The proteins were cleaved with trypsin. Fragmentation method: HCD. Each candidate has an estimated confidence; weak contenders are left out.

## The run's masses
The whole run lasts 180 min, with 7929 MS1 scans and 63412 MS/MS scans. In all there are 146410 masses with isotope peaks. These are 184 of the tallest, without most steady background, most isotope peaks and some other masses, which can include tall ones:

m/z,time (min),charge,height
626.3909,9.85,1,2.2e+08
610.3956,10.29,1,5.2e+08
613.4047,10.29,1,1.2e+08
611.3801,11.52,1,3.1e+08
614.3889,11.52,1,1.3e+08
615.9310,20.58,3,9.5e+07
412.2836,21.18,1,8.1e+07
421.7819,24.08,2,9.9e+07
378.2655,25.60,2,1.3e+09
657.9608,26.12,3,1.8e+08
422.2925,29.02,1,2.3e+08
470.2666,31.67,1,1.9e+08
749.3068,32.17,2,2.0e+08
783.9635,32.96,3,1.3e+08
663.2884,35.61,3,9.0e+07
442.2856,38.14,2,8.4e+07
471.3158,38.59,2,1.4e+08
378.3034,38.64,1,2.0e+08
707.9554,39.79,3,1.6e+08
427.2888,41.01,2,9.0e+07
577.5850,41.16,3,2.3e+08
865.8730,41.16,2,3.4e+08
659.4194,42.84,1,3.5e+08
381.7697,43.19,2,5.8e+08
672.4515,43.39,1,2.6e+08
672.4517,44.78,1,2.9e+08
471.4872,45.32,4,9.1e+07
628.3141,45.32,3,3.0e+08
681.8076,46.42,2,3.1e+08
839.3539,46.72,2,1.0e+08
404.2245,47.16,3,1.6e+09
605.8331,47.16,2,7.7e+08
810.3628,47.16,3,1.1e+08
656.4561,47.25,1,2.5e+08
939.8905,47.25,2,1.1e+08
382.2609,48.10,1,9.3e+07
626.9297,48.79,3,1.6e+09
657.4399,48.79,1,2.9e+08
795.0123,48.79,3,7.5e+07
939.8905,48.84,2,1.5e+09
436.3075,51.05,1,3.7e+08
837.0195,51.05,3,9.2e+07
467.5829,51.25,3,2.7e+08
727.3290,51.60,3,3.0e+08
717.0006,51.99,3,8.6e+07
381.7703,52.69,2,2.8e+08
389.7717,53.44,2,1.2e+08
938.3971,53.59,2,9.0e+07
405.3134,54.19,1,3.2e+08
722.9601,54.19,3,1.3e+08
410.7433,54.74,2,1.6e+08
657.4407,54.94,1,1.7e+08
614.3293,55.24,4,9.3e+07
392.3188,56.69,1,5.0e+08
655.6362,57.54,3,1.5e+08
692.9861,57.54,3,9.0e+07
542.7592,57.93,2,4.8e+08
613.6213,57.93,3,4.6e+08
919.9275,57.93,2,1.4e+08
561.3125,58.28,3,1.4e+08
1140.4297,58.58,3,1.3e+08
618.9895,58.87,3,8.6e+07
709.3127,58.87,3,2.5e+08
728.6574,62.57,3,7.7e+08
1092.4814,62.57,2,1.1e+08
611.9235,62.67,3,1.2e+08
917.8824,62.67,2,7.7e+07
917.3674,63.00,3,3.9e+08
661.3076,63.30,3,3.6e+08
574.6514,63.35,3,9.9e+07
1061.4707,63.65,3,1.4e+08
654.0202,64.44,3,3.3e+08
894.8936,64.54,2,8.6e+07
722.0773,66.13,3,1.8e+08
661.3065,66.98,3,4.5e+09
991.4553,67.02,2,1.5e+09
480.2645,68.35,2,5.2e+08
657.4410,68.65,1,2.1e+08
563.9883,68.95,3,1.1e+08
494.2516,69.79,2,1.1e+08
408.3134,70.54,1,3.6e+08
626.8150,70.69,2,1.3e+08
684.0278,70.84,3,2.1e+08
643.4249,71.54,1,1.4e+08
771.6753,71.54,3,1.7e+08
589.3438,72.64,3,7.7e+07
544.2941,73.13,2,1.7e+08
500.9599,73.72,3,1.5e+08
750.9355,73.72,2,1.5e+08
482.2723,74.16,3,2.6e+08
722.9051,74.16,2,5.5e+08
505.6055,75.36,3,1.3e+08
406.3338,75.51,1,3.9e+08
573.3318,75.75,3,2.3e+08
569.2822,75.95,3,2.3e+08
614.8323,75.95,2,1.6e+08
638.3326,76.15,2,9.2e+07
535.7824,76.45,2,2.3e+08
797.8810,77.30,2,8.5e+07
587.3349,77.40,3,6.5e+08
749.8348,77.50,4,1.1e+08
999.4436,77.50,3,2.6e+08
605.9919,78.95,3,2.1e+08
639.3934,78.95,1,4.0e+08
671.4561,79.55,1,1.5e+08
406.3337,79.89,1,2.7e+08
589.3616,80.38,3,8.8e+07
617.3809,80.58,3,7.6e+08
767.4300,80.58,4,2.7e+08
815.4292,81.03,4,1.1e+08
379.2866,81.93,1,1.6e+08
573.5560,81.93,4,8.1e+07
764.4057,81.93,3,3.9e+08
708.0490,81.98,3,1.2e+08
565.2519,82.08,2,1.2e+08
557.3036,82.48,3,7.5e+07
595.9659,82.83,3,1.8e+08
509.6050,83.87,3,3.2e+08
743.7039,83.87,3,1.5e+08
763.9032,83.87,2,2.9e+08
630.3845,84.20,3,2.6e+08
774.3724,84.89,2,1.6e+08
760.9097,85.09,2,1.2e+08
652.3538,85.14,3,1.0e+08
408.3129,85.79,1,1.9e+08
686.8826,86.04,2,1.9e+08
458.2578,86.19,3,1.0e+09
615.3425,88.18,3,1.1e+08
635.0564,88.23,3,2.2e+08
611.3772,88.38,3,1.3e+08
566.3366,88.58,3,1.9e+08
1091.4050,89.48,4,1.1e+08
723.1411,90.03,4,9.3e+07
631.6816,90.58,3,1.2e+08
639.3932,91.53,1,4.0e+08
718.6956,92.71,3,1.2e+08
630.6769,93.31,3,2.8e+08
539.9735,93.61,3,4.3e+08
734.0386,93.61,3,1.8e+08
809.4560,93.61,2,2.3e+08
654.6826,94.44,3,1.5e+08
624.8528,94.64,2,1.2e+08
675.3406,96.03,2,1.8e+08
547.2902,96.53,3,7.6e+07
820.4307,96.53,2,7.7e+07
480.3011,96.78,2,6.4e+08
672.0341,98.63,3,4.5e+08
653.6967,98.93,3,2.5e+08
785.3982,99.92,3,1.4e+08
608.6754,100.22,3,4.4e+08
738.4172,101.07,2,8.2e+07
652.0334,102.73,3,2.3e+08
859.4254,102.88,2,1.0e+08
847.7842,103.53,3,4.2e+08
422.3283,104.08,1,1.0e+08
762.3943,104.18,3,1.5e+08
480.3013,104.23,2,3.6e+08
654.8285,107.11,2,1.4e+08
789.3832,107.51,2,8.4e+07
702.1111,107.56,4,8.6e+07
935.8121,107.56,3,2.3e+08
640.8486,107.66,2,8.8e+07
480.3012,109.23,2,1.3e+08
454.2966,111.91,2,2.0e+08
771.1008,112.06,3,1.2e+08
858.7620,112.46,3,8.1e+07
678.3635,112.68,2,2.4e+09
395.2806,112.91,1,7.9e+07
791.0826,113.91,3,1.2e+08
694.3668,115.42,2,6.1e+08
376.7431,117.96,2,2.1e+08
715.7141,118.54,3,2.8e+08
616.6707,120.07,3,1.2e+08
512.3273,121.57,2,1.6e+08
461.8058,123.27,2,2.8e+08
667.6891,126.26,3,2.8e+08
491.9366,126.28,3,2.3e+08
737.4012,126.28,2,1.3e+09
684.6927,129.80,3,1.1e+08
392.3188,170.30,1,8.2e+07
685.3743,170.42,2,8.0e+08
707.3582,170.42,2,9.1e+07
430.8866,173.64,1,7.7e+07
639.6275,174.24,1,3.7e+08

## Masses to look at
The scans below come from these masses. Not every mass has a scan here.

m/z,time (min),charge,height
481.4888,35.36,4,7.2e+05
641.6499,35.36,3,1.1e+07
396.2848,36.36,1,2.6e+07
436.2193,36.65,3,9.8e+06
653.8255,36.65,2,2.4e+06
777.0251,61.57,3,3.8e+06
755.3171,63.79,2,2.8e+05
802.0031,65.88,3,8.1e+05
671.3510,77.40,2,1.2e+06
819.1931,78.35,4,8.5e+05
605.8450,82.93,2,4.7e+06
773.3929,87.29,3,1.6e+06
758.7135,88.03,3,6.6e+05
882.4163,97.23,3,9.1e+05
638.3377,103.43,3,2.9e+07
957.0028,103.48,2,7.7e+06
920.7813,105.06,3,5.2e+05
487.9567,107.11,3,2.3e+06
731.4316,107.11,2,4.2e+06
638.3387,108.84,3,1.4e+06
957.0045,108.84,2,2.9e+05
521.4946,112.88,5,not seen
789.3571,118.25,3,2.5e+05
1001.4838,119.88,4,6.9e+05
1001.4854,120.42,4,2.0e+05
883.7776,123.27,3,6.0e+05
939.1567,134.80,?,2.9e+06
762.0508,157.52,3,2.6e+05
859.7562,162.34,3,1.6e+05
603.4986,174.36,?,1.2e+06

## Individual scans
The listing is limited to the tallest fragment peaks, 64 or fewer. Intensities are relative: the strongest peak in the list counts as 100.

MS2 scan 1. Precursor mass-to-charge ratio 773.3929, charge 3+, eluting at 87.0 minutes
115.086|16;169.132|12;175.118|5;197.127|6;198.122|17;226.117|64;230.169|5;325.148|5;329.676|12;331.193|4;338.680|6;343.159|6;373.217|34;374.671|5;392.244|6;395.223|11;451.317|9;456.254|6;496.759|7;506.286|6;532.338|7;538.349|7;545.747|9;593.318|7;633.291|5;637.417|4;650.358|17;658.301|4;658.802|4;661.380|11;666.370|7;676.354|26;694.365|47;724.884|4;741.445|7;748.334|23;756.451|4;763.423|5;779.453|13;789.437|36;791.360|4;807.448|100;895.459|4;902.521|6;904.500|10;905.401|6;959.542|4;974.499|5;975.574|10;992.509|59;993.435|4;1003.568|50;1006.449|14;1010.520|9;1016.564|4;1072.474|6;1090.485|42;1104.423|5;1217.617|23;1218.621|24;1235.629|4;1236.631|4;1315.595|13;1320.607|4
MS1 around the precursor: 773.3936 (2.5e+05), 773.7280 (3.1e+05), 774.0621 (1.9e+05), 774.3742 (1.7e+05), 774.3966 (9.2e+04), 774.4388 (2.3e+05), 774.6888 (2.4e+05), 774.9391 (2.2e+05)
Assignments:
y1 +R: 175.12
y3 +PT: 373.22
y6 +PPT[Phospho]: 748.33
y6²⁺: 374.67
y9 +SSA: 993.44
y10 +P: 1090.49
y10²⁺: 545.75
y12 +PQ: 1315.60
y12²⁺: 658.30
b1 +[TMTpro]-S: 392.24
b2 +N: 506.29
b3 +S: 593.32
b4 +T: 694.37
b5 +L: 807.45
b6 +P: 904.50
b7 +V: 1003.57
y4-H3PO4: 456.25
y6-H3PO4: 650.36
y9-H3PO4: 895.46
y10-H3PO4: 992.51
y10-H2O: 1072.47
y10-H3PO4²⁺: 496.76
y12-H3PO4: 1217.62
b4-H2O: 676.35
b5-H2O: 789.44
a4: 666.37
a5: 779.45
a7: 975.57
PV-CO internal: 169.13
PV internal: 197.13
PQ-CO internal: 198.12
PQ internal: 226.12
PSSA internal: 343.16
y12²⁺+i: 658.80
y12-H3PO4+i: 1218.62
Candidate peptides:
- [TMTpro]-SNSTLPVPQPSSAPPT[Phospho]PTR: 98%

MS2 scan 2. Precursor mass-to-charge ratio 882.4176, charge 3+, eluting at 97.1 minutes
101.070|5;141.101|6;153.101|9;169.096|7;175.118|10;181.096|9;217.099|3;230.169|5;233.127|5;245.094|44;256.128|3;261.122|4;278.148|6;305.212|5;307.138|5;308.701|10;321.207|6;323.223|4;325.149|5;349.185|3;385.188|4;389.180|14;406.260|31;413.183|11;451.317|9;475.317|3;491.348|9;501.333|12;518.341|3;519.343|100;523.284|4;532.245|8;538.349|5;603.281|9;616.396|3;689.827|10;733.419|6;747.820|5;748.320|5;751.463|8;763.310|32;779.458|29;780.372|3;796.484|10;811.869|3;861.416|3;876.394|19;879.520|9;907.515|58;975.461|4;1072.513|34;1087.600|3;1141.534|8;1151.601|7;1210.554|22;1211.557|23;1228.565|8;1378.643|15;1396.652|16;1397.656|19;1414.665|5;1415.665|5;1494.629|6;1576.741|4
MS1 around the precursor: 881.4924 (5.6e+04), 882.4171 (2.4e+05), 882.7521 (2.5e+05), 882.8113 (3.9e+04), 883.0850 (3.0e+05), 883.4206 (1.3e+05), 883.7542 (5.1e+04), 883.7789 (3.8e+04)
Assignments:
y1 +R: 175.12
y5: 532.25
y6 +A: 603.28
y7 +C[Carbamidomethyl]: 763.31
y8 +I: 876.39
y9 +V: 975.46
y10 +P: 1072.51
y14: 1494.63
y14²⁺: 747.82
b1 +[TMTpro]-T: 406.26
b2 +I: 519.34
b3 +P: 616.40
b4 +Y: 779.46
b5 +Q: 907.52
b7 +PM[Oxidation]: 1151.60
y11-H3PO4: 1141.53
y12-H3PO4: 1228.57
y14-H3PO4: 1396.65
b2-H2O: 501.33
b7-CH4SO: 1087.60
a2: 491.35
a4: 751.46
a5: 879.52
PA-CO internal: 141.10
PA internal: 169.10
PM[Oxidation]-CO internal: 217.10
PY-CO internal: 233.13
PM[Oxidation] internal: 245.09
PAS internal: 256.13
PY internal: 261.12
PYQ internal: 389.18
PM[Oxidation]PA internal: 413.18
immonium Q: 101.07
intact tag: 305.21
y14²⁺+i: 748.32
y14-H3PO4+i: 1397.66
Candidate peptides:
- [TMTpro]-TIPYQPM[Oxidation]PASS[Phospho]PVIC[Carbamidomethyl]AGGQDR: 95%

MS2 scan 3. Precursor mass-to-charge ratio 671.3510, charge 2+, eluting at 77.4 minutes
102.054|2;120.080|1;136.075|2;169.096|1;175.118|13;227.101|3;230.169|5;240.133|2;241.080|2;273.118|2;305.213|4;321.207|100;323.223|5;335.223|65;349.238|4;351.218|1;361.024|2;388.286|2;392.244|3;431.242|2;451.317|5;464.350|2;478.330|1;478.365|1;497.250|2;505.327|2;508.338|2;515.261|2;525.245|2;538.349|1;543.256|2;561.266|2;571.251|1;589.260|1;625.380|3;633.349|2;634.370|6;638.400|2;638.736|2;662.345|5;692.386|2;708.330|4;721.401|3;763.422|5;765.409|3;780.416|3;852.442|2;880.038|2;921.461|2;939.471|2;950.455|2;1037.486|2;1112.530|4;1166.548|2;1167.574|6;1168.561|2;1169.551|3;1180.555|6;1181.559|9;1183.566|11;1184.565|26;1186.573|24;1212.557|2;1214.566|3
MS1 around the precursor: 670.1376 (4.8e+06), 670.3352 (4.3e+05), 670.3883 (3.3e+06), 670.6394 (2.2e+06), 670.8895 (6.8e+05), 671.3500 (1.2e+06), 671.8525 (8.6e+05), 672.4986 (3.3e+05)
Assignments:
y1 +R: 175.12
y6: 708.33
y8 +LE: 950.46
b1 +[TMTpro]-S: 392.24
b2 +L: 505.33
b3 +E: 634.37
b4 +M: 765.41
b5 +S: 852.44
b6 +S: 939.47
b8 +LD: 1167.57
y2-NH3: 273.12
b6-H2O: 921.46
p-H2O²⁺: 662.35
immonium E: 102.05
intact tag: 305.21
Candidate peptides:
- [TMTpro]-SLEMSSLDR: 90%

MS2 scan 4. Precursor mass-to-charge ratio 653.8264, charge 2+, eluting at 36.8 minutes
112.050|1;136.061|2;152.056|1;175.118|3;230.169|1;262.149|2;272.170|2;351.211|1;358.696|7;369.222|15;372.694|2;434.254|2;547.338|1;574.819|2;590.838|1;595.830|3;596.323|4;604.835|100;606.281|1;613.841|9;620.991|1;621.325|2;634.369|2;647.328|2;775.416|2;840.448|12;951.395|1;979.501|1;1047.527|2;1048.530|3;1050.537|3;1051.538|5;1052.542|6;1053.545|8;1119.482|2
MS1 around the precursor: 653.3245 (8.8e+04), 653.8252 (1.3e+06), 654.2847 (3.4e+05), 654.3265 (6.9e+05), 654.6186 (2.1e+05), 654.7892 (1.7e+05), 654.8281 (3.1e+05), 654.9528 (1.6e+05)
Assignments:
y1 +R: 175.12
y2 +P: 272.17
y3 +P: 369.22
b1 +[TMTpro]-E: 434.25
b2 +L: 547.34
b3 +S: 634.37
y3-H2O: 351.21
y7-H3PO4: 775.42
b5-H3PO4: 840.45
p-H3PO4²⁺: 604.84
Candidate peptides:
- [TMTpro]-ELSHS[Phospho]PPR: 99%

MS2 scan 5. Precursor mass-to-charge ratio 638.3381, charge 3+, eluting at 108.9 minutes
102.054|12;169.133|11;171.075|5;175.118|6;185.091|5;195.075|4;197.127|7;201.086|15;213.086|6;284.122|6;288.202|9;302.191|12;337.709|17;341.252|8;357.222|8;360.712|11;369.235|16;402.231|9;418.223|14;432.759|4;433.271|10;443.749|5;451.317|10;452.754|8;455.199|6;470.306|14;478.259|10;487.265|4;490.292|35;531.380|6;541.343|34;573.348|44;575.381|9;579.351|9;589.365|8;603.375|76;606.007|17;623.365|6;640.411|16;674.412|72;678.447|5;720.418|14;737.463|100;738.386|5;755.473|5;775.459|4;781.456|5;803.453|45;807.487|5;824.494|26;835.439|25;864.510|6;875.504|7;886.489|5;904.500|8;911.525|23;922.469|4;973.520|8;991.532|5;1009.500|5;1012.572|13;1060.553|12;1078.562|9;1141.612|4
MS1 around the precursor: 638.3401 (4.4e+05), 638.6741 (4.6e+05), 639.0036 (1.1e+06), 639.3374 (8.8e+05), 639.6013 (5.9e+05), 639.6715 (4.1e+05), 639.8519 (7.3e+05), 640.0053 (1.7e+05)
Assignments:
y1 +R: 175.12
y2 +L: 288.20
y3 +S[Phospho]: 455.20
y6 +VAI: 738.39
y7 +P: 835.44
y7²⁺: 418.22
y8 +S: 922.47
y9 +S: 1009.50
b1 +[TMTpro]-Q: 433.27
b2 +G: 490.29
b3 +L: 603.38
b4 +A: 674.41
b5 +E: 803.45
b6 +T: 904.50
b7 +S: 991.53
b8 +S: 1078.56
y3-H3PO4: 357.22
y4-H3PO4: 470.31
y5-H3PO4: 541.34
y6-H3PO4: 640.41
y7-H3PO4: 737.46
y7-H3PO4²⁺: 369.24
y8-H3PO4: 824.49
y9-H3PO4: 911.53
y10-H3PO4: 1012.57
y11-H3PO4: 1141.61
b6-H2O: 886.49
b7-H2O: 973.52
b8-H2O: 1060.55
a3: 575.38
a5: 775.46
PV-CO internal: 169.13
SP internal: 185.09
PV internal: 197.13
AE internal: 201.09
immonium E: 102.05
Candidate peptides:
- [TMTpro]-QGLAETSSPVAIS[Phospho]LR: 99%

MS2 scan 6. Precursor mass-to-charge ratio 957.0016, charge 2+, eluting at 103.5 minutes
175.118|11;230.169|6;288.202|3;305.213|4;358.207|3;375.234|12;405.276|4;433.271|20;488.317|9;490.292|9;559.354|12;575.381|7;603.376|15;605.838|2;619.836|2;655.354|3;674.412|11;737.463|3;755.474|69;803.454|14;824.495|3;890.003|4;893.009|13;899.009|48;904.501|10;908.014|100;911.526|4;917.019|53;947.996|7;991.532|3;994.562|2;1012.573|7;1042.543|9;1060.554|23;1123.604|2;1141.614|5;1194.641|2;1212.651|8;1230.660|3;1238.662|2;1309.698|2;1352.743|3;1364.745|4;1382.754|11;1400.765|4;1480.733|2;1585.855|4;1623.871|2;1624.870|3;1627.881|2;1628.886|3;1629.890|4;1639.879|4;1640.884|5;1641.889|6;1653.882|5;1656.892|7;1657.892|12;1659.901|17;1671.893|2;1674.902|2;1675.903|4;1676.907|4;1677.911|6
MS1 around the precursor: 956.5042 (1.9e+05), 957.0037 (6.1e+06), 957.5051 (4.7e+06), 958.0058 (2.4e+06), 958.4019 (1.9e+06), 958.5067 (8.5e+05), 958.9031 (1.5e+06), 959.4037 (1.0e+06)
Assignments: nothing assigned
Candidate peptides: no peptide assigned

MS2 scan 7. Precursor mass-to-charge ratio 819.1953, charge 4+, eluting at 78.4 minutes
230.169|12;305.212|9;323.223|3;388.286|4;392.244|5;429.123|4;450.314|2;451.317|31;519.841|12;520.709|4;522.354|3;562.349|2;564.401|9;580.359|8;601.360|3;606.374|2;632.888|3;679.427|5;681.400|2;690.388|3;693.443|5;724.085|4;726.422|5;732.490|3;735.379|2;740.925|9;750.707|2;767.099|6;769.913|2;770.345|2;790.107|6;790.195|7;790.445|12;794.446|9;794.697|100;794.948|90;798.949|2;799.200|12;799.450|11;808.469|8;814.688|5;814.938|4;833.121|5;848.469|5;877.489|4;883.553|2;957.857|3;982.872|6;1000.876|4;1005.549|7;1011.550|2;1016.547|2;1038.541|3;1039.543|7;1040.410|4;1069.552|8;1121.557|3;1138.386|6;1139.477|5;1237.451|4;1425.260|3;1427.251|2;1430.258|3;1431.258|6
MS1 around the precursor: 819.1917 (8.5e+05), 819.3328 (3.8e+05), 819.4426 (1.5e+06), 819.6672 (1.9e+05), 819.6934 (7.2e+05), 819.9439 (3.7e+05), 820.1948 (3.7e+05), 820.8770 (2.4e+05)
Assignments:
y1 +K[TMTpro]: 451.32
y2 +E: 580.36
y3 +V: 679.43
y4 +E: 808.47
b1 +[TMTpro]-S: 392.24
b3 +LT: 606.37
b4²⁺ +K[TMTpro]: 519.84
b6²⁺ +PE: 632.89
b8²⁺ +TD: 740.93
b10³⁺ +K[TMTpro]E: 681.40
b11³⁺ +Q: 724.09
b12³⁺ +E: 767.10
y2-H2O: 562.35
y5-H3PO4: 877.49
y9-H3PO4²⁺: 848.47
y13-H3PO4²⁺: 1069.55
p-H3PO4⁴⁺: 794.70
p-H2O⁴⁺: 814.69
p-NH3⁴⁺: 814.94
intact tag: 305.21
p-H3PO4⁴⁺+i: 794.95
Candidate peptides:
- [TMTpro]-SLTK[TMTpro]PETDK[TMTpro]EQES[Phospho]EVEK[TMTpro]: 98%

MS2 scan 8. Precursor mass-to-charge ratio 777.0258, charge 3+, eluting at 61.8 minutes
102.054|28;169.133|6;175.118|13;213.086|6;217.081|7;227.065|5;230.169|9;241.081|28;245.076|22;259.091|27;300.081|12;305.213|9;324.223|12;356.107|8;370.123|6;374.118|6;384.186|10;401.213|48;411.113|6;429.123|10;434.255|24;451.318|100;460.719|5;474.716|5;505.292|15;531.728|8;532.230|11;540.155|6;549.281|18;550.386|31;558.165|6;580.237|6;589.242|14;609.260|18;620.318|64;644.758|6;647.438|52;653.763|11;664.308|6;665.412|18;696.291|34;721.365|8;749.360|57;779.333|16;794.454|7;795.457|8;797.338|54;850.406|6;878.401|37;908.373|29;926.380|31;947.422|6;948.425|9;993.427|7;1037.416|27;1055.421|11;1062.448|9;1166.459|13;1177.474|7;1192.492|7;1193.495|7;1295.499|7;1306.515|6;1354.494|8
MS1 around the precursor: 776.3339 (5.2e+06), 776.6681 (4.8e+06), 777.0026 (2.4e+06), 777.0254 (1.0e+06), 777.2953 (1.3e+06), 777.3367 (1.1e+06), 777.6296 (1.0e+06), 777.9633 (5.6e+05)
Assignments:
y1 +K[TMTpro]: 451.32
y2 +V: 550.39
y3 +P: 647.44
y3²⁺: 324.22
b1 +[TMTpro]-E: 434.26
b2 +D: 549.28
b3 +D: 664.31
b4 +D: 779.33
b5 +E: 908.37
b6 +E: 1037.42
b7 +E: 1166.46
b8 +E: 1295.50
DEE-H2O internal: 356.11
DEE internal: 374.12
immonium E: 102.05
intact tag: 305.21
Candidate peptides:
- [TMTpro]-EDDDEEEEEEEPVK[TMTpro]: 99%

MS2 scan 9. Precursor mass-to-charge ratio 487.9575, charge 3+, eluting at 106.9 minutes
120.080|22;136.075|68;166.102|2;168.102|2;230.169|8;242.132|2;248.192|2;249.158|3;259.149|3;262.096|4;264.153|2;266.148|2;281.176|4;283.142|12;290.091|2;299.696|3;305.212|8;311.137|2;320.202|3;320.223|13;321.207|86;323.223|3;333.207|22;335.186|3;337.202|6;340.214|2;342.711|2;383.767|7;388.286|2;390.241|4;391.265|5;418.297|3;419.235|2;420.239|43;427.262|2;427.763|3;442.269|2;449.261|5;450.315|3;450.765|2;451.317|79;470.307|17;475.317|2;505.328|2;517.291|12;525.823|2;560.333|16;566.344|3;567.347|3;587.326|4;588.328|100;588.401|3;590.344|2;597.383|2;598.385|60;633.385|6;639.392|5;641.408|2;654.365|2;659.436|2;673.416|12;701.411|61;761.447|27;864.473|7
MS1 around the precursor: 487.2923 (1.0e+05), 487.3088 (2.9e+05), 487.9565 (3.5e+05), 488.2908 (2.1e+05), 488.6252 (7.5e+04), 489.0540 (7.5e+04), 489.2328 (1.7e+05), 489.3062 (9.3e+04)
Assignments:
y1 +K[TMTpro]: 451.32
y2 +F: 598.39
y2²⁺: 299.70
y3 +Y: 761.45
b1 +[TMTpro]-D: 420.24
b2 +P: 517.29
b3 +A: 588.33
b4 +I: 701.41
b5 +Y: 864.47
a3: 560.33
a4: 673.42
YF-CO internal: 283.14
YF internal: 311.14
immonium F: 120.08
immonium Y: 136.08
intact tag: 305.21
Candidate peptides:
- [TMTpro]-DPAIYFK[TMTpro]: 99%

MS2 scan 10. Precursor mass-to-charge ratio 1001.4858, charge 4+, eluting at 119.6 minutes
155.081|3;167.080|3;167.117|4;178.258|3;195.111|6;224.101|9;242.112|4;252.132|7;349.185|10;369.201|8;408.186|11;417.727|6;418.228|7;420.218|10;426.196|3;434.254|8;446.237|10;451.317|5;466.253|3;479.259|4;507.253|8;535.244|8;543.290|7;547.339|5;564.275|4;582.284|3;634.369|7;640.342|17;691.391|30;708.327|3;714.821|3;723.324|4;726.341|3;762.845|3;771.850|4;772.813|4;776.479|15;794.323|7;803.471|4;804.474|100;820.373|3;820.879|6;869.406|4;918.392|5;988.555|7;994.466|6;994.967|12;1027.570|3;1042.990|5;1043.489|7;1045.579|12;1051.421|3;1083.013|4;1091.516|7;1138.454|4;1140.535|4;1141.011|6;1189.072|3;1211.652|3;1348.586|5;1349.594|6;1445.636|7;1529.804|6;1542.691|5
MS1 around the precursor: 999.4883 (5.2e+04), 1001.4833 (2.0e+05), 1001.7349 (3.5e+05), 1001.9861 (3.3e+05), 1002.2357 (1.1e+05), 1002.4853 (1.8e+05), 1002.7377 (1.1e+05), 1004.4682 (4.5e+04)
Assignments:
y4: 420.22
y5 +D: 535.24
y8 +GSD: 794.32
b1 +[TMTpro]-E: 434.25
b2 +L: 547.34
b3 +S: 634.37
b4 +G: 691.39
b5 +L: 804.47
b7 +PS: 988.56
b8 +G: 1045.58
b14: 1529.80
y11-H3PO4: 1051.42
y12-H3PO4: 1138.45
y14-H3PO4: 1348.59
y15-H3PO4: 1445.64
y15-H3PO4²⁺: 723.32
y16-H3PO4: 1542.69
y16-H3PO4²⁺: 771.85
y17-H3PO4²⁺: 820.37
y21-H3PO4²⁺: 994.47
y22-H3PO4²⁺: 1042.99
y23-H3PO4²⁺: 1091.52
b8-H2O: 1027.57
b10-H2O: 1211.65
a5: 776.48
GP internal: 155.08
PP-CO internal: 167.12
PP internal: 195.11
PSG-H2O internal: 224.10
PSG internal: 242.11
GPP internal: 252.13
GPPP internal: 349.19
PSGPS internal: 426.20
PPPPG internal: 446.24
PPPPPG internal: 543.29
y17-H3PO4²⁺+i: 820.88
y21-H3PO4²⁺+i: 994.97
y22-H3PO4²⁺+i: 1043.49
y14-H3PO4+i: 1349.59
Candidate peptides:
- [TMTpro]-ELSGLPSGPSVGSGPPPPPPGPPPPPISTSS[Phospho]GSDDSASR: 35%
- [TMTpro]-ELSGLPSGPSVGSGPPPPPPGPPPPPISTS[Phospho]SGSDDSASR: 30%
- [TMTpro]-ELSGLPSGPSVGSGPPPPPPGPPPPPIST[Phospho]SSGSDDSASR: 25%
- [TMTpro]-ELSGLPSGPSVGSGPPPPPPGPPPPPIS[Phospho]TSSGSDDSASR: 10%

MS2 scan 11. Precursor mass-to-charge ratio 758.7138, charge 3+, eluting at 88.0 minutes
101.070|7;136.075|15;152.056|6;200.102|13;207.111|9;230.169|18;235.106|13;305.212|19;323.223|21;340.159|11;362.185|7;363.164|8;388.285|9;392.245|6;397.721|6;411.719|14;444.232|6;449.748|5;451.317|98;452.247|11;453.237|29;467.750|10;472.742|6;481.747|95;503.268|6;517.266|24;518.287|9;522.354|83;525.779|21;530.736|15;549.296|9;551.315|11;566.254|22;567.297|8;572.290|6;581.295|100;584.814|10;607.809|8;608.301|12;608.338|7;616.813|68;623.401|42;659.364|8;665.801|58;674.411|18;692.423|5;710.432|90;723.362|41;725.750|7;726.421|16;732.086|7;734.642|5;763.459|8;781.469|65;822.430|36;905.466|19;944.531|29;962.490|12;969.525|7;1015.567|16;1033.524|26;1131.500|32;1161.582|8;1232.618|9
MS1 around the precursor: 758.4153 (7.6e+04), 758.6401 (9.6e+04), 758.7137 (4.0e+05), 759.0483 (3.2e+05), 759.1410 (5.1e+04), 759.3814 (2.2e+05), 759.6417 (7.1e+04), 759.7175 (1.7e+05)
Assignments:
y1 +K[TMTpro]: 451.32
y2 +A: 522.35
y3 +T: 623.40
y4 +S: 710.43
y5 +A: 781.47
y6 +Y: 944.53
y7 +A: 1015.57
y15³⁺: 608.30
b1 +[TMTpro]-M[Oxidation]: 452.25
b2 +V: 551.32
b3 +G: 608.34
b4 +D: 723.36
b5 +V: 822.43
b8 +T[Phospho]GA: 1131.50
y4-H2O: 692.42
y5-H2O: 763.46
b4-CH4SO: 659.36
b6-H3PO4: 905.47
b7-H3PO4: 962.49
b8-H3PO4: 1033.52
b9-H3PO4: 1161.58
b10-H3PO4: 1232.62
AQ internal: 200.10
AY-CO internal: 207.11
AY internal: 235.11
QAY internal: 363.16
immonium Q: 101.07
immonium Y: 136.08
intact tag: 305.21
Candidate peptides:
- [TMTpro]-M[Oxidation]VGDVT[Phospho]GAQAYASTAK[TMTpro]: 99%

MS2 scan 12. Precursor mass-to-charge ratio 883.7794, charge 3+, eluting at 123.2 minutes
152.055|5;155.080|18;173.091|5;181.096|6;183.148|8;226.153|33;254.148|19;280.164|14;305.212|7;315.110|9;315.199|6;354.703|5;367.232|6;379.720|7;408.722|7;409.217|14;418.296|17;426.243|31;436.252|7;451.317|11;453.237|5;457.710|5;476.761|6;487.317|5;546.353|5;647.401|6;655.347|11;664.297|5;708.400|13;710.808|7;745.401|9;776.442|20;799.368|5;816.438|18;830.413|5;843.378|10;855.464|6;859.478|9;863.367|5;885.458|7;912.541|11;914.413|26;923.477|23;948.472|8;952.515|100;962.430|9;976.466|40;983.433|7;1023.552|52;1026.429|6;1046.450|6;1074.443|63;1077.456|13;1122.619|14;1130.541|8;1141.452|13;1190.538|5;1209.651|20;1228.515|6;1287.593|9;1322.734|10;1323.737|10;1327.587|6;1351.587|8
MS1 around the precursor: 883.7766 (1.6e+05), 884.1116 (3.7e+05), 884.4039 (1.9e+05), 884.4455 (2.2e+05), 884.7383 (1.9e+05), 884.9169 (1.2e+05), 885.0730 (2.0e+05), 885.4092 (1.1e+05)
Assignments:
y4: 426.24
y6 +TQ: 655.35
y8 +TV: 855.46
y9 +P: 952.52
y9²⁺: 476.76
y10 +A: 1023.55
y11 +V: 1122.62
y12 +S: 1209.65
y13 +L: 1322.73
b1 +[TMTpro]-L: 418.30
b4 +S[Phospho]EE: 843.38
b5 +A: 914.41
b6 +C[Carbamidomethyl]: 1074.44
b8 +PG: 1228.52
b9 +V: 1327.59
y4-NH3: 409.22
b2-H3PO4: 487.32
b4-H3PO4: 745.40
b5-H3PO4: 816.44
b6-H3PO4: 976.47
b8-H3PO4: 1130.54
a6: 1046.45
PG internal: 155.08
PGV internal: 254.15
C[Carbamidomethyl]PG internal: 315.11
PGVL internal: 367.23
intact tag: 305.21
y13+i: 1323.74
Candidate peptides:
- [TMTpro]-LS[Phospho]EEAC[Carbamidomethyl]PGVLSVAPTVTQPPGR: 98%

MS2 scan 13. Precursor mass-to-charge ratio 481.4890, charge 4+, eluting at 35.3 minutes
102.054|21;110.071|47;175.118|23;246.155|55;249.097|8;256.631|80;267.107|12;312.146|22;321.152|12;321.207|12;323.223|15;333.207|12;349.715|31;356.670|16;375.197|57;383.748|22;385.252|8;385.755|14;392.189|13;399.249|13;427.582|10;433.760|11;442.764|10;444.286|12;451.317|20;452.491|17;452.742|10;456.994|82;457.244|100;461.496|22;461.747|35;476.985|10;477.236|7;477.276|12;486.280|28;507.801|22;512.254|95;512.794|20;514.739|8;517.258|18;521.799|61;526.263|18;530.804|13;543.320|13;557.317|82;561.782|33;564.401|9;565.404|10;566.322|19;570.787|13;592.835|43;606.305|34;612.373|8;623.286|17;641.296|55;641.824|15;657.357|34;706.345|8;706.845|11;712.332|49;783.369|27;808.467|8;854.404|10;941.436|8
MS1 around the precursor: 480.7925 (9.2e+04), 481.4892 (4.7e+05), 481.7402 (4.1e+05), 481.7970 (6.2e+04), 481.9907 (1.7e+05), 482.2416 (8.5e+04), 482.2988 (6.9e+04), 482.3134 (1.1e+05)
Assignments:
y1 +R: 175.12
y2 +A: 246.16
y3 +E: 375.20
y4 +H: 512.25
y4²⁺: 256.63
y5 +E: 641.30
y5²⁺: 321.15
y6 +A: 712.33
y6²⁺: 356.67
y7 +A: 783.37
y7²⁺: 392.19
y8 +A: 854.40
y9 +S: 941.44
y10²⁺ +S: 514.74
b8²⁺: 570.79
b9²⁺ +A: 606.31
b10²⁺ +A: 641.82
b11²⁺ +E: 706.35
y5-H2O: 623.29
y5-H2O²⁺: 312.15
b3-NH3: 612.37
b4-H3PO4²⁺: 349.72
b5-H3PO4²⁺: 399.25
b6-H3PO4²⁺: 442.76
b7-H3PO4²⁺: 486.28
b7-H2O²⁺: 526.26
b8-H3PO4²⁺: 521.80
b8-H2O²⁺: 561.78
b9-H3PO4²⁺: 557.32
b10-H3PO4²⁺: 592.84
b11-H3PO4²⁺: 657.36
p-H3PO4⁴⁺: 456.99
p-H2O⁴⁺: 476.99
p-NH3⁴⁺: 477.24
EH-H2O internal: 249.10
EH internal: 267.11
immonium E: 102.05
immonium H: 110.07
p-H3PO4⁴⁺+i: 457.24
b11²⁺+i: 706.85
Candidate peptides:
- [TMTpro]-RPAS[Phospho]VSSAAAEHEAR: 98%

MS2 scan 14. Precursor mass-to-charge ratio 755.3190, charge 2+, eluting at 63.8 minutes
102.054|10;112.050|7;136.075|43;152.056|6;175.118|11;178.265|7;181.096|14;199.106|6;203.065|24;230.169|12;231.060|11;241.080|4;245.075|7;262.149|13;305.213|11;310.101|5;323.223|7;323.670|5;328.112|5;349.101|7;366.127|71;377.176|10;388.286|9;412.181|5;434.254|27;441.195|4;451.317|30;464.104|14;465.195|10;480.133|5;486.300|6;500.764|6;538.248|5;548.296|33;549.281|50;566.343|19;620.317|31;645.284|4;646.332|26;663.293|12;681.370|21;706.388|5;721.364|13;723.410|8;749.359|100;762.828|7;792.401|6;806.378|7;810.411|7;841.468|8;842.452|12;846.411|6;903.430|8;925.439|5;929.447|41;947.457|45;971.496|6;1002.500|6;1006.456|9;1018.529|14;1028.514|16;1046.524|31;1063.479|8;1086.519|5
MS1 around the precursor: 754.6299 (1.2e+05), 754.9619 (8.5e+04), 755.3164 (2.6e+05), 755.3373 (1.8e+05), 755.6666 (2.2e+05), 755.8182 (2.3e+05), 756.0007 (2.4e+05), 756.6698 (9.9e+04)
Assignments:
y3 +YS[Phospho]D: 464.10
b1 +[TMTpro]-E: 434.25
b3 +GE: 620.32
b4 +E: 749.36
b5 +P: 846.41
b6 +T: 947.46
b7 +V: 1046.52
y2-H3PO4: 203.07
y3-H3PO4: 366.13
y4-H3PO4: 465.20
y6-H3PO4: 663.29
b6-H2O: 929.45
b7-H2O: 1028.51
a4: 721.36
a7: 1018.53
PT-H2O internal: 181.10
PT internal: 199.11
immonium E: 102.05
immonium Y: 136.08
intact tag: 305.21
Candidate peptides:
- [TMTpro]-EGEEPTVYS[Phospho]D: 99%

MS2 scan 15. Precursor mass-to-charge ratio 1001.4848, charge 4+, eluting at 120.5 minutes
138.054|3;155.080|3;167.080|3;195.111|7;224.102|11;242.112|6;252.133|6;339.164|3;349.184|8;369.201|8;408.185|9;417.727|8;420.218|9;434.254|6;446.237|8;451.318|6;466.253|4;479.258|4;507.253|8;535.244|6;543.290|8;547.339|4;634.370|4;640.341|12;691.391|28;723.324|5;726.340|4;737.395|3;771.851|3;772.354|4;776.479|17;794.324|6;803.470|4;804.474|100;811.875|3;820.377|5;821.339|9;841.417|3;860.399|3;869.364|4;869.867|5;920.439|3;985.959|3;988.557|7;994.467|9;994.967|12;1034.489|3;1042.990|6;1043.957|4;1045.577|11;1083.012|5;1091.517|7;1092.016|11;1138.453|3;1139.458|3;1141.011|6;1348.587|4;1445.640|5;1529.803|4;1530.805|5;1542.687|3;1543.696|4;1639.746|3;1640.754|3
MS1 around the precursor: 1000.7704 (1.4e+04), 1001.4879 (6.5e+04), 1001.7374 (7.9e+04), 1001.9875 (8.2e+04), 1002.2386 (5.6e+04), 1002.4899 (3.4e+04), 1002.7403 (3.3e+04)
Assignments:
y4: 420.22
y5 +D: 535.24
y8 +GSD: 794.32
y17²⁺: 869.36
b1 +[TMTpro]-E: 434.25
b2 +L: 547.34
b3 +S: 634.37
b4 +G: 691.39
b5 +L: 804.47
b7 +PS: 988.56
b8 +G: 1045.58
b14: 1529.80
y12-H3PO4: 1138.45
y14-H3PO4: 1348.59
y15-H3PO4: 1445.64
y15-H3PO4²⁺: 723.32
y16-H3PO4: 1542.69
y16-H3PO4²⁺: 771.85
y17-H3PO4: 1639.75
y17-H3PO4²⁺: 820.38
y21-H3PO4²⁺: 994.47
y22-H3PO4²⁺: 1042.99
y23-H3PO4²⁺: 1091.52
a5: 776.48
GP internal: 155.08
PP internal: 195.11
PSG-H2O internal: 224.10
PSG internal: 242.11
GPP internal: 252.13
PSGP internal: 339.16
GPPP internal: 349.18
PPPPG internal: 446.24
PPPPPG internal: 543.29
y16-H3PO4²⁺+i: 772.35
y17²⁺+i: 869.87
y21-H3PO4²⁺+i: 994.97
y23-H3PO4²⁺+i: 1092.02
y12-H3PO4+i: 1139.46
b14+i: 1530.81
y16-H3PO4+i: 1543.70
y17-H3PO4+i: 1640.75
Candidate peptides:
- [TMTpro]-ELSGLPSGPSVGSGPPPPPPGPPPPPIS[Phospho]TSSGSDDSASR: 30%
- [TMTpro]-ELSGLPSGPSVGSGPPPPPPGPPPPPISTSS[Phospho]GSDDSASR: 25%
- [TMTpro]-ELSGLPSGPSVGSGPPPPPPGPPPPPISTS[Phospho]SGSDDSASR: 25%
- [TMTpro]-ELSGLPSGPSVGSGPPPPPPGPPPPPIST[Phospho]SSGSDDSASR: 15%

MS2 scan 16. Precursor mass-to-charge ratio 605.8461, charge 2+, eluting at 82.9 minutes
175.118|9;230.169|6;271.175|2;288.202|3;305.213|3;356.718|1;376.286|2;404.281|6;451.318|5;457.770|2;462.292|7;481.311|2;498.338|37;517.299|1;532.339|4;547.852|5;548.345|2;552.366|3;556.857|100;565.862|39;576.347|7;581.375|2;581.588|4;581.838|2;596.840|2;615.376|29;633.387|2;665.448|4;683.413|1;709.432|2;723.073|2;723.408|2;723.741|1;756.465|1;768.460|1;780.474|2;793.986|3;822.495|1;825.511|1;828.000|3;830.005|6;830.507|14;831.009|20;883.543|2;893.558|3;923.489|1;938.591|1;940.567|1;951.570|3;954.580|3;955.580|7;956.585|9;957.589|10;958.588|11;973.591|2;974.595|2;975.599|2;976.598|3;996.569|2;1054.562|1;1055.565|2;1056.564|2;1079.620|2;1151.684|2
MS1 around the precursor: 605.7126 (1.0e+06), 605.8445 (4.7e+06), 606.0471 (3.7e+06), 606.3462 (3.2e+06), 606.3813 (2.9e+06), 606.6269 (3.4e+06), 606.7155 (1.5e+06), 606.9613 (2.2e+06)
Assignments:
y1 +R: 175.12
y2 +L: 288.20
y4 +PL: 498.34
b1 +[TMTpro]-V: 404.28
b2 +Q: 532.34
b5 +T[Phospho]PL: 923.49
y2-NH3: 271.18
y4-NH3: 481.31
y5-H3PO4: 581.38
y6-H3PO4: 709.43
b3-H3PO4: 615.38
b5-H3PO4: 825.51
b6-H3PO4: 938.59
a1: 376.29
p-H3PO4²⁺: 556.86
p-H2O²⁺: 596.84
intact tag: 305.21
Candidate peptides:
- [TMTpro]-VQT[Phospho]PLLR: 99%

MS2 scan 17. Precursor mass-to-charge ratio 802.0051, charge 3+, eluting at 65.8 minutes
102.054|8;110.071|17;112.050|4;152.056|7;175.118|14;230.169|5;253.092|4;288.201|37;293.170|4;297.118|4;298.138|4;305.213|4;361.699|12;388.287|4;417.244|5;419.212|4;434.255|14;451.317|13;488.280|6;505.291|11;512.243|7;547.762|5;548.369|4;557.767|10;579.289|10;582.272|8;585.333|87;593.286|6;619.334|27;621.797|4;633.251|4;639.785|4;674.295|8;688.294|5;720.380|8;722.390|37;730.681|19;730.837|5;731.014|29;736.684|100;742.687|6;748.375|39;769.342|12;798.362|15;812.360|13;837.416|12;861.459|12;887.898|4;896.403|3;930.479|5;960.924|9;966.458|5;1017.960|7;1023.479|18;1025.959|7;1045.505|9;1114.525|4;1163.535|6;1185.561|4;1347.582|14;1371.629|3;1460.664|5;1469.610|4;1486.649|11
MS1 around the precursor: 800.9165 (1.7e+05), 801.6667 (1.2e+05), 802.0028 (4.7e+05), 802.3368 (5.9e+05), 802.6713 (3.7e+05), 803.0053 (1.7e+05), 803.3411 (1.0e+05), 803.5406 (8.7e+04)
Assignments:
y1 +R: 175.12
y2 +L: 288.20
y3 +E: 417.24
y4 +A: 488.28
y5 +P: 585.33
y5²⁺: 293.17
y6 +H: 722.39
y6²⁺: 361.70
y7 +D: 837.42
y7²⁺: 419.21
y8 +E: 966.46
y9 +G: 1023.48
y9²⁺: 512.24
y10²⁺ +A: 547.76
b1 +[TMTpro]-E: 434.26
b2 +A: 505.29
b3 +N: 619.33
b4 +E: 748.38
b5 +L: 861.46
y11-H3PO4: 1163.54
y11-H3PO4²⁺: 582.27
y12-H3PO4²⁺: 639.79
b6-H3PO4: 930.48
b7-H3PO4: 1045.51
b11-H3PO4: 1469.61
a4: 720.38
p-H3PO4³⁺: 769.34
DH internal: 253.09
PAE internal: 298.14
immonium E: 102.05
immonium H: 110.07
intact tag: 305.21
Candidate peptides:
- [TMTpro]-EANELS[Phospho]DS[Phospho]AGEDHPAELR: 99%

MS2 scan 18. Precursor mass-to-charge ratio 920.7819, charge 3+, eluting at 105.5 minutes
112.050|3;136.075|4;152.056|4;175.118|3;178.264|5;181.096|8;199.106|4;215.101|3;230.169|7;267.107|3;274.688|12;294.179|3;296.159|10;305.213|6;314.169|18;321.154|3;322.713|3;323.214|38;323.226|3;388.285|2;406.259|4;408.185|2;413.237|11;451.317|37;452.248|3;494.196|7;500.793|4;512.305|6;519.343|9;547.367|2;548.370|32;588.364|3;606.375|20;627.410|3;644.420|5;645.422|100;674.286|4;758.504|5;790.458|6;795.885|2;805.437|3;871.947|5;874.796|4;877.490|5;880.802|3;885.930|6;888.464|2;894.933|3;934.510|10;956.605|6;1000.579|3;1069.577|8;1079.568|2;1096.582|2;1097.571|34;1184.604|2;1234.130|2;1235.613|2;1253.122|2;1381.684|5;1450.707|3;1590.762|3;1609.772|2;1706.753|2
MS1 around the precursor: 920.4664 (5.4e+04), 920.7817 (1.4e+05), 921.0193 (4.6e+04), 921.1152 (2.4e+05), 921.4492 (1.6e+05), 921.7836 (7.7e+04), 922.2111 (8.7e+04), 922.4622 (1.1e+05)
Assignments:
y1 +K[TMTpro]: 451.32
y2 +P: 548.37
y2²⁺: 274.69
y3 +P: 645.42
y3²⁺: 323.21
y4 +L: 758.50
y6 +PT: 956.61
b1 +[TMTpro]-T: 406.26
b2 +L: 519.34
b3 +S: 606.38
b5 +PS: 790.46
b6 +S: 877.49
b7 +G: 934.51
b8 +Y: 1097.57
b9 +S: 1184.60
y3-H2O: 627.41
b3-H2O: 588.36
b8-H2O: 1079.57
b11-H3PO4: 1381.68
b14-H3PO4: 1706.75
a8: 1069.58
PT-H2O internal: 181.10
PT internal: 199.11
immonium Y: 136.08
intact tag: 305.21
Candidate peptides:
- [TMTpro]-TLSPSSGYSS[Phospho]QSGT[Phospho]PTLPPK[TMTpro]: 55%
- [TMTpro]-TLSPSSGYSS[Phospho]QS[Phospho]GTPTLPPK[TMTpro]: 25%
- [TMTpro]-TLSPSSGYSSQS[Phospho]GT[Phospho]PTLPPK[TMTpro]: 15%

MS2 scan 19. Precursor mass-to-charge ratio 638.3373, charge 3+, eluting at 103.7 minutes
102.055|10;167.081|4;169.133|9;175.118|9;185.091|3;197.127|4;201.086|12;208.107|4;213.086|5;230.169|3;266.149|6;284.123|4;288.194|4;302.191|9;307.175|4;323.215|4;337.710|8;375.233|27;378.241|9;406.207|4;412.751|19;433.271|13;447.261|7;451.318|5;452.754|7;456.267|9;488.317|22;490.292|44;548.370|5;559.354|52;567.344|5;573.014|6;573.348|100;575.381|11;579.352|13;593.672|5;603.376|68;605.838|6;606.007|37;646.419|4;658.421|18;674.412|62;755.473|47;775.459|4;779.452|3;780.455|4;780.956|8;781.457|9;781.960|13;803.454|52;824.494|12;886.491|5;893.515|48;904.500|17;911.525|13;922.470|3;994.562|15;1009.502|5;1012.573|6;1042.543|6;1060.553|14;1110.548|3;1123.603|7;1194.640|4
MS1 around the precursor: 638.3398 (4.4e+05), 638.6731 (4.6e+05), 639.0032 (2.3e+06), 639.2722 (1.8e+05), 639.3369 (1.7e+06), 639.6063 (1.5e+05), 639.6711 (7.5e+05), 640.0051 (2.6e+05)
Same precursor as scan 5, but 5 min earlier. A modification may sit on another residue here, which would move the fragments between the two sites. Recurring here: that scan's b2, b3, b4, b5, b6, y1, y8 and y9.
Assignments:
y1 +R: 175.12
y3 +SL: 375.23
y4 +I: 488.32
y5 +A: 559.35
y6 +V: 658.42
y7 +P: 755.47
y7²⁺: 378.24
y8 +S[Phospho]: 922.47
y9 +S: 1009.50
y10 +T: 1110.55
b1 +[TMTpro]-Q: 433.27
b2 +G: 490.29
b3 +L: 603.38
b4 +A: 674.41
b5 +E: 803.45
b6 +T: 904.50
y8-H3PO4: 824.49
y8-H3PO4²⁺: 412.75
y9-H3PO4: 911.53
y9-H3PO4²⁺: 456.27
y10-H3PO4: 1012.57
b6-H2O: 886.49
b8-H3PO4: 1060.55
a3: 575.38
a4: 646.42
a5: 775.46
PV-CO internal: 169.13
PV internal: 197.13
AE internal: 201.09
immonium E: 102.06
Candidate peptides:
- [TMTpro]-QGLAETSS[Phospho]PVAISLR: 99%

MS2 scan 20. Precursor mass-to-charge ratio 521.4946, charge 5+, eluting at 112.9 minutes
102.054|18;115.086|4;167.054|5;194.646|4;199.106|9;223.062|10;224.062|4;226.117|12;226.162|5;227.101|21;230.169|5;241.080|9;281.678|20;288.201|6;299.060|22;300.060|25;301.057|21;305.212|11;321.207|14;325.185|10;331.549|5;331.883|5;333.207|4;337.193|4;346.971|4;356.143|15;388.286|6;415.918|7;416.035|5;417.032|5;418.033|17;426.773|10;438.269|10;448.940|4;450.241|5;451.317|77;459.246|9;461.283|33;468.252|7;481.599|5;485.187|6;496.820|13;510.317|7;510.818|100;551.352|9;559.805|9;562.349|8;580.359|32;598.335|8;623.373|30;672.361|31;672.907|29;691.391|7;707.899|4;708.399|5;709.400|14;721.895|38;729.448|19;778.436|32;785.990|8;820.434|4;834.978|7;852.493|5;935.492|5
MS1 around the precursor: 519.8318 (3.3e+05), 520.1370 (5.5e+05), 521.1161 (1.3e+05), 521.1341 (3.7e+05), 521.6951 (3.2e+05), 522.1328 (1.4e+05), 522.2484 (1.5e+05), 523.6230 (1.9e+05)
Assignments:
y1 +K[TMTpro]: 451.32
y1²⁺: 226.16
y2 +E: 580.36
y3 +E: 709.40
y5 +PE: 935.49
y5²⁺: 468.25
b2²⁺ +[TMTpro]-K[TMTpro]D: 426.77
b4²⁺ +S[Phospho]V: 559.81
b6²⁺ +PQ: 672.36
b7²⁺ +V: 721.90
b8²⁺ +L: 778.44
b9²⁺ +L: 834.98
y2-H2O: 562.35
y2-H2O²⁺: 281.68
y3-H2O: 691.39
y4-H2O: 820.43
y5-H2O²⁺: 459.25
b3-H3PO4²⁺: 461.28
b4-H3PO4²⁺: 510.82
b6-H3PO4²⁺: 623.37
b7-H3PO4²⁺: 672.91
b8-H3PO4²⁺: 729.45
b9-H3PO4²⁺: 785.99
PE-CO internal: 199.11
PQ internal: 226.12
PE internal: 227.10
VPQ internal: 325.19
PEE internal: 356.14
PQVL internal: 438.27
PEEE internal: 485.19
PQVLL internal: 551.35
immonium E: 102.05
intact tag: 305.21
Candidate peptides:
- [TMTpro]-K[TMTpro]DS[Phospho]VPQVLLPEEEK[TMTpro]: 99%

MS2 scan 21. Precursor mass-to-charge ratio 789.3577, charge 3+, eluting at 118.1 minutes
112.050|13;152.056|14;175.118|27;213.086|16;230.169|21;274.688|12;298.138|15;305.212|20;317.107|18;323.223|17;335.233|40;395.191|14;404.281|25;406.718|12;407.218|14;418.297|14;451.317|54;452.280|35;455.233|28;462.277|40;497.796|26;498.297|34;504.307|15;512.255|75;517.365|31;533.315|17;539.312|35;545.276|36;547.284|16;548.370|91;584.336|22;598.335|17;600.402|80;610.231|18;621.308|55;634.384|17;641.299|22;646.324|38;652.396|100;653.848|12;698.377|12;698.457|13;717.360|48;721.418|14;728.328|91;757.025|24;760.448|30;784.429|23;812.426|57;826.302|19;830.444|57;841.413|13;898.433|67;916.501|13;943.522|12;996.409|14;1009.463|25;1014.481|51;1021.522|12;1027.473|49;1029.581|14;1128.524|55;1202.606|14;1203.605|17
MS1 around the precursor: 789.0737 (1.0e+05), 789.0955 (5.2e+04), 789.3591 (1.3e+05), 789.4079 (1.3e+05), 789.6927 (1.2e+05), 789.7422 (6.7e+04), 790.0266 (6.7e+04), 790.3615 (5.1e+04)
Assignments:
y1 +R: 175.12
y5: 610.23
y7 +SE: 826.30
y9 +GI: 996.41
b1 +[TMTpro]-F: 452.28
b2 +S: 539.31
b3 +L: 652.40
b4 +C[Carbamidomethyl]: 812.43
b6 +SD: 1014.48
b7 +N: 1128.52
y4-H3PO4: 455.23
y5-H3PO4: 512.26
y6-H3PO4: 641.30
y7-H3PO4: 728.33
y8-H3PO4: 841.41
y9-H3PO4: 898.43
y10-H3PO4: 1027.47
b3-H2O: 634.38
a4: 784.43
SDN internal: 317.11
intact tag: 305.21
Candidate peptides:
- [TMTpro]-FSLC[Carbamidomethyl]SDNLEGISEGPS[Phospho]NR: 90%

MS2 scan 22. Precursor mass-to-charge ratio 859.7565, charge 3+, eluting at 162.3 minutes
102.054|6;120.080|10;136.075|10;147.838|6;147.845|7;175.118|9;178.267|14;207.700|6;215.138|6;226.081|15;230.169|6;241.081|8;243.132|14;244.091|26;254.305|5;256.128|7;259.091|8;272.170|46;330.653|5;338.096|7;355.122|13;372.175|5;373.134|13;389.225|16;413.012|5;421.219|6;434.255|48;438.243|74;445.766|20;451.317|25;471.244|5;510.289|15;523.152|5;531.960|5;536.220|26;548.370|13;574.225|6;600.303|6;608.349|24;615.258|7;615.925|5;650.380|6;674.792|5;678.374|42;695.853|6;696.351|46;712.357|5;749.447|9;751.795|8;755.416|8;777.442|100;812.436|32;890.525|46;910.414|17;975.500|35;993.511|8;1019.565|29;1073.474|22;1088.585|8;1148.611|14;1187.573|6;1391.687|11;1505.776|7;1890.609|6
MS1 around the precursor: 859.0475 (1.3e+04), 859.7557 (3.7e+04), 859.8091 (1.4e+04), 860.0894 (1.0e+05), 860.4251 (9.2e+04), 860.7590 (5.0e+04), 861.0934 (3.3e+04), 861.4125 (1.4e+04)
Assignments:
y1 +R: 175.12
y2 +P: 272.17
y4 +PS[Phospho]: 536.22
y8: 910.41
y9 +Y: 1073.47
b1 +[TMTpro]-E: 434.26
b3 +PF: 678.37
b4 +V: 777.44
b5 +L: 890.53
b6 +E: 1019.57
b7 +E: 1148.61
b9 +NE: 1391.69
y4-H3PO4: 438.24
y6-H3PO4: 608.35
y7-H3PO4: 755.42
y8-H3PO4: 812.44
y9-H3PO4: 975.50
y10-H3PO4: 1088.59
a3: 650.38
a4: 749.45
LE-CO internal: 215.14
EN-H2O internal: 226.08
EE-H2O internal: 241.08
LE internal: 243.13
EN internal: 244.09
EE internal: 259.09
EEN-H2O internal: 355.12
LEE internal: 372.18
EEN internal: 373.13
VLEE internal: 471.24
immonium E: 102.05
immonium F: 120.08
immonium Y: 136.08
Candidate peptides:
- [TMTpro]-EPFVLEENEIYGFGLPS[Phospho]PR: 99%

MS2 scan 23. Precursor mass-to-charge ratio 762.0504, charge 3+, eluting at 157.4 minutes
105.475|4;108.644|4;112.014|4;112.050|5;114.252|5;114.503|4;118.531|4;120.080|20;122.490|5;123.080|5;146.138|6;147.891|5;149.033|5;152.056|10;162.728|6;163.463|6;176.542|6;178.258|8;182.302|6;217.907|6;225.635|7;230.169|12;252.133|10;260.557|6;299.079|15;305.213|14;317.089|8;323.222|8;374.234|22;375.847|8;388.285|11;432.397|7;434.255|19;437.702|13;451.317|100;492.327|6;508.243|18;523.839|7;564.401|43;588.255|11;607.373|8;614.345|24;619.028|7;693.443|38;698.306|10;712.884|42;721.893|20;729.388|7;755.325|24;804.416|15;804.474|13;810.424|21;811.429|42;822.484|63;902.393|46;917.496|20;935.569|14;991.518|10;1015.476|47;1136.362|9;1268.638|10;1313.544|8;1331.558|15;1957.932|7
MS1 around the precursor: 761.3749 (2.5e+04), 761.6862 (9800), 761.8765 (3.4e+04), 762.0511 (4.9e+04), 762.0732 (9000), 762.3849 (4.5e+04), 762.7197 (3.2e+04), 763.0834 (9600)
Assignments:
y1 +K[TMTpro]: 451.32
y2 +L: 564.40
y3 +E: 693.44
y4 +E: 822.48
y5 +I: 935.57
b3 +[TMTpro]-S[Phospho]PE: 698.31
b4 +G: 755.33
b5 +F: 902.39
b6 +L: 1015.48
y4-H2O: 804.47
b5-H3PO4: 804.42
b6-H3PO4: 917.50
b9-H2O: 1331.56
p-H3PO4³⁺: 729.39
immonium F: 120.08
intact tag: 305.21
Candidate peptides:
- [TMTpro]-S[Phospho]PEGFLC[Carbamidomethyl]SSIEELK[TMTpro]: 99%

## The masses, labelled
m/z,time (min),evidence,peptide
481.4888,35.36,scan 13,[TMTpro]-RPAS[Phospho]VSSAAAEHEAR
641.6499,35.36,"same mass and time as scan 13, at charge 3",[TMTpro]-RPAS[Phospho]VSSAAAEHEAR
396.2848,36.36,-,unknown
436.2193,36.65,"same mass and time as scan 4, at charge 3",[TMTpro]-ELSHS[Phospho]PPR
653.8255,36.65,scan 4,[TMTpro]-ELSHS[Phospho]PPR
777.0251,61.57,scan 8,[TMTpro]-EDDDEEEEEEEPVK[TMTpro]
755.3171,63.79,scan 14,[TMTpro]-EGEEPTVYS[Phospho]D
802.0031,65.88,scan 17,[TMTpro]-EANELS[Phospho]DS[Phospho]AGEDHPAELR
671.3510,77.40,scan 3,[TMTpro]-SLEMSSLDR
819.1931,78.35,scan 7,[TMTpro]-SLTK[TMTpro]PETDK[TMTpro]EQES[Phospho]EVEK[TMTpro]
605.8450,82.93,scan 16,[TMTpro]-VQT[Phospho]PLLR
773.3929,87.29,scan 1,[TMTpro]-SNSTLPVPQPSSAPPT[Phospho]PTR
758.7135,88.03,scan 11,[TMTpro]-M[Oxidation]VGDVT[Phospho]GAQAYASTAK[TMTpro]
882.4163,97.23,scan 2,[TMTpro]-TIPYQPM[Oxidation]PASS[Phospho]PVIC[Carbamidomethyl]AGGQDR
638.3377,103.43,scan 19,[TMTpro]-QGLAETSS[Phospho]PVAISLR
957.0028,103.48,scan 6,unknown
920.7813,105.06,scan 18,[TMTpro]-TLSPSSGYSS[Phospho]QSGT[Phospho]PTLPPK[TMTpro] (site uncertain)
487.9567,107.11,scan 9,[TMTpro]-DPAIYFK[TMTpro]
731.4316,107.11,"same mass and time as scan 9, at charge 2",[TMTpro]-DPAIYFK[TMTpro]
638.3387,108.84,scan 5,[TMTpro]-QGLAETSSPVAIS[Phospho]LR
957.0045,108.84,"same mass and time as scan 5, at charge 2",[TMTpro]-QGLAETSSPVAIS[Phospho]LR
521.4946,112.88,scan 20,[TMTpro]-K[TMTpro]DS[Phospho]VPQVLLPEEEK[TMTpro]
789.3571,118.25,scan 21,[TMTpro]-FSLC[Carbamidomethyl]SDNLEGISEGPS[Phospho]NR
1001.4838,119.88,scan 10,[TMTpro]-ELSGLPSGPSVGSGPPPPPPGPPPPPISTSS[Phospho]GSDDSASR (site uncertain)
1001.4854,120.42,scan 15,[TMTpro]-ELSGLPSGPSVGSGPPPPPPGPPPPPIS[Phospho]TSSGSDDSASR (site uncertain)
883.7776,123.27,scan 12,[TMTpro]-LS[Phospho]EEAC[Carbamidomethyl]PGVLSVAPTVTQPPGR
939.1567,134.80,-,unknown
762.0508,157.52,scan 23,[TMTpro]-S[Phospho]PEGFLC[Carbamidomethyl]SSIEELK[TMTpro]
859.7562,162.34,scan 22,[TMTpro]-EPFVLEENEIYGFGLPS[Phospho]PR
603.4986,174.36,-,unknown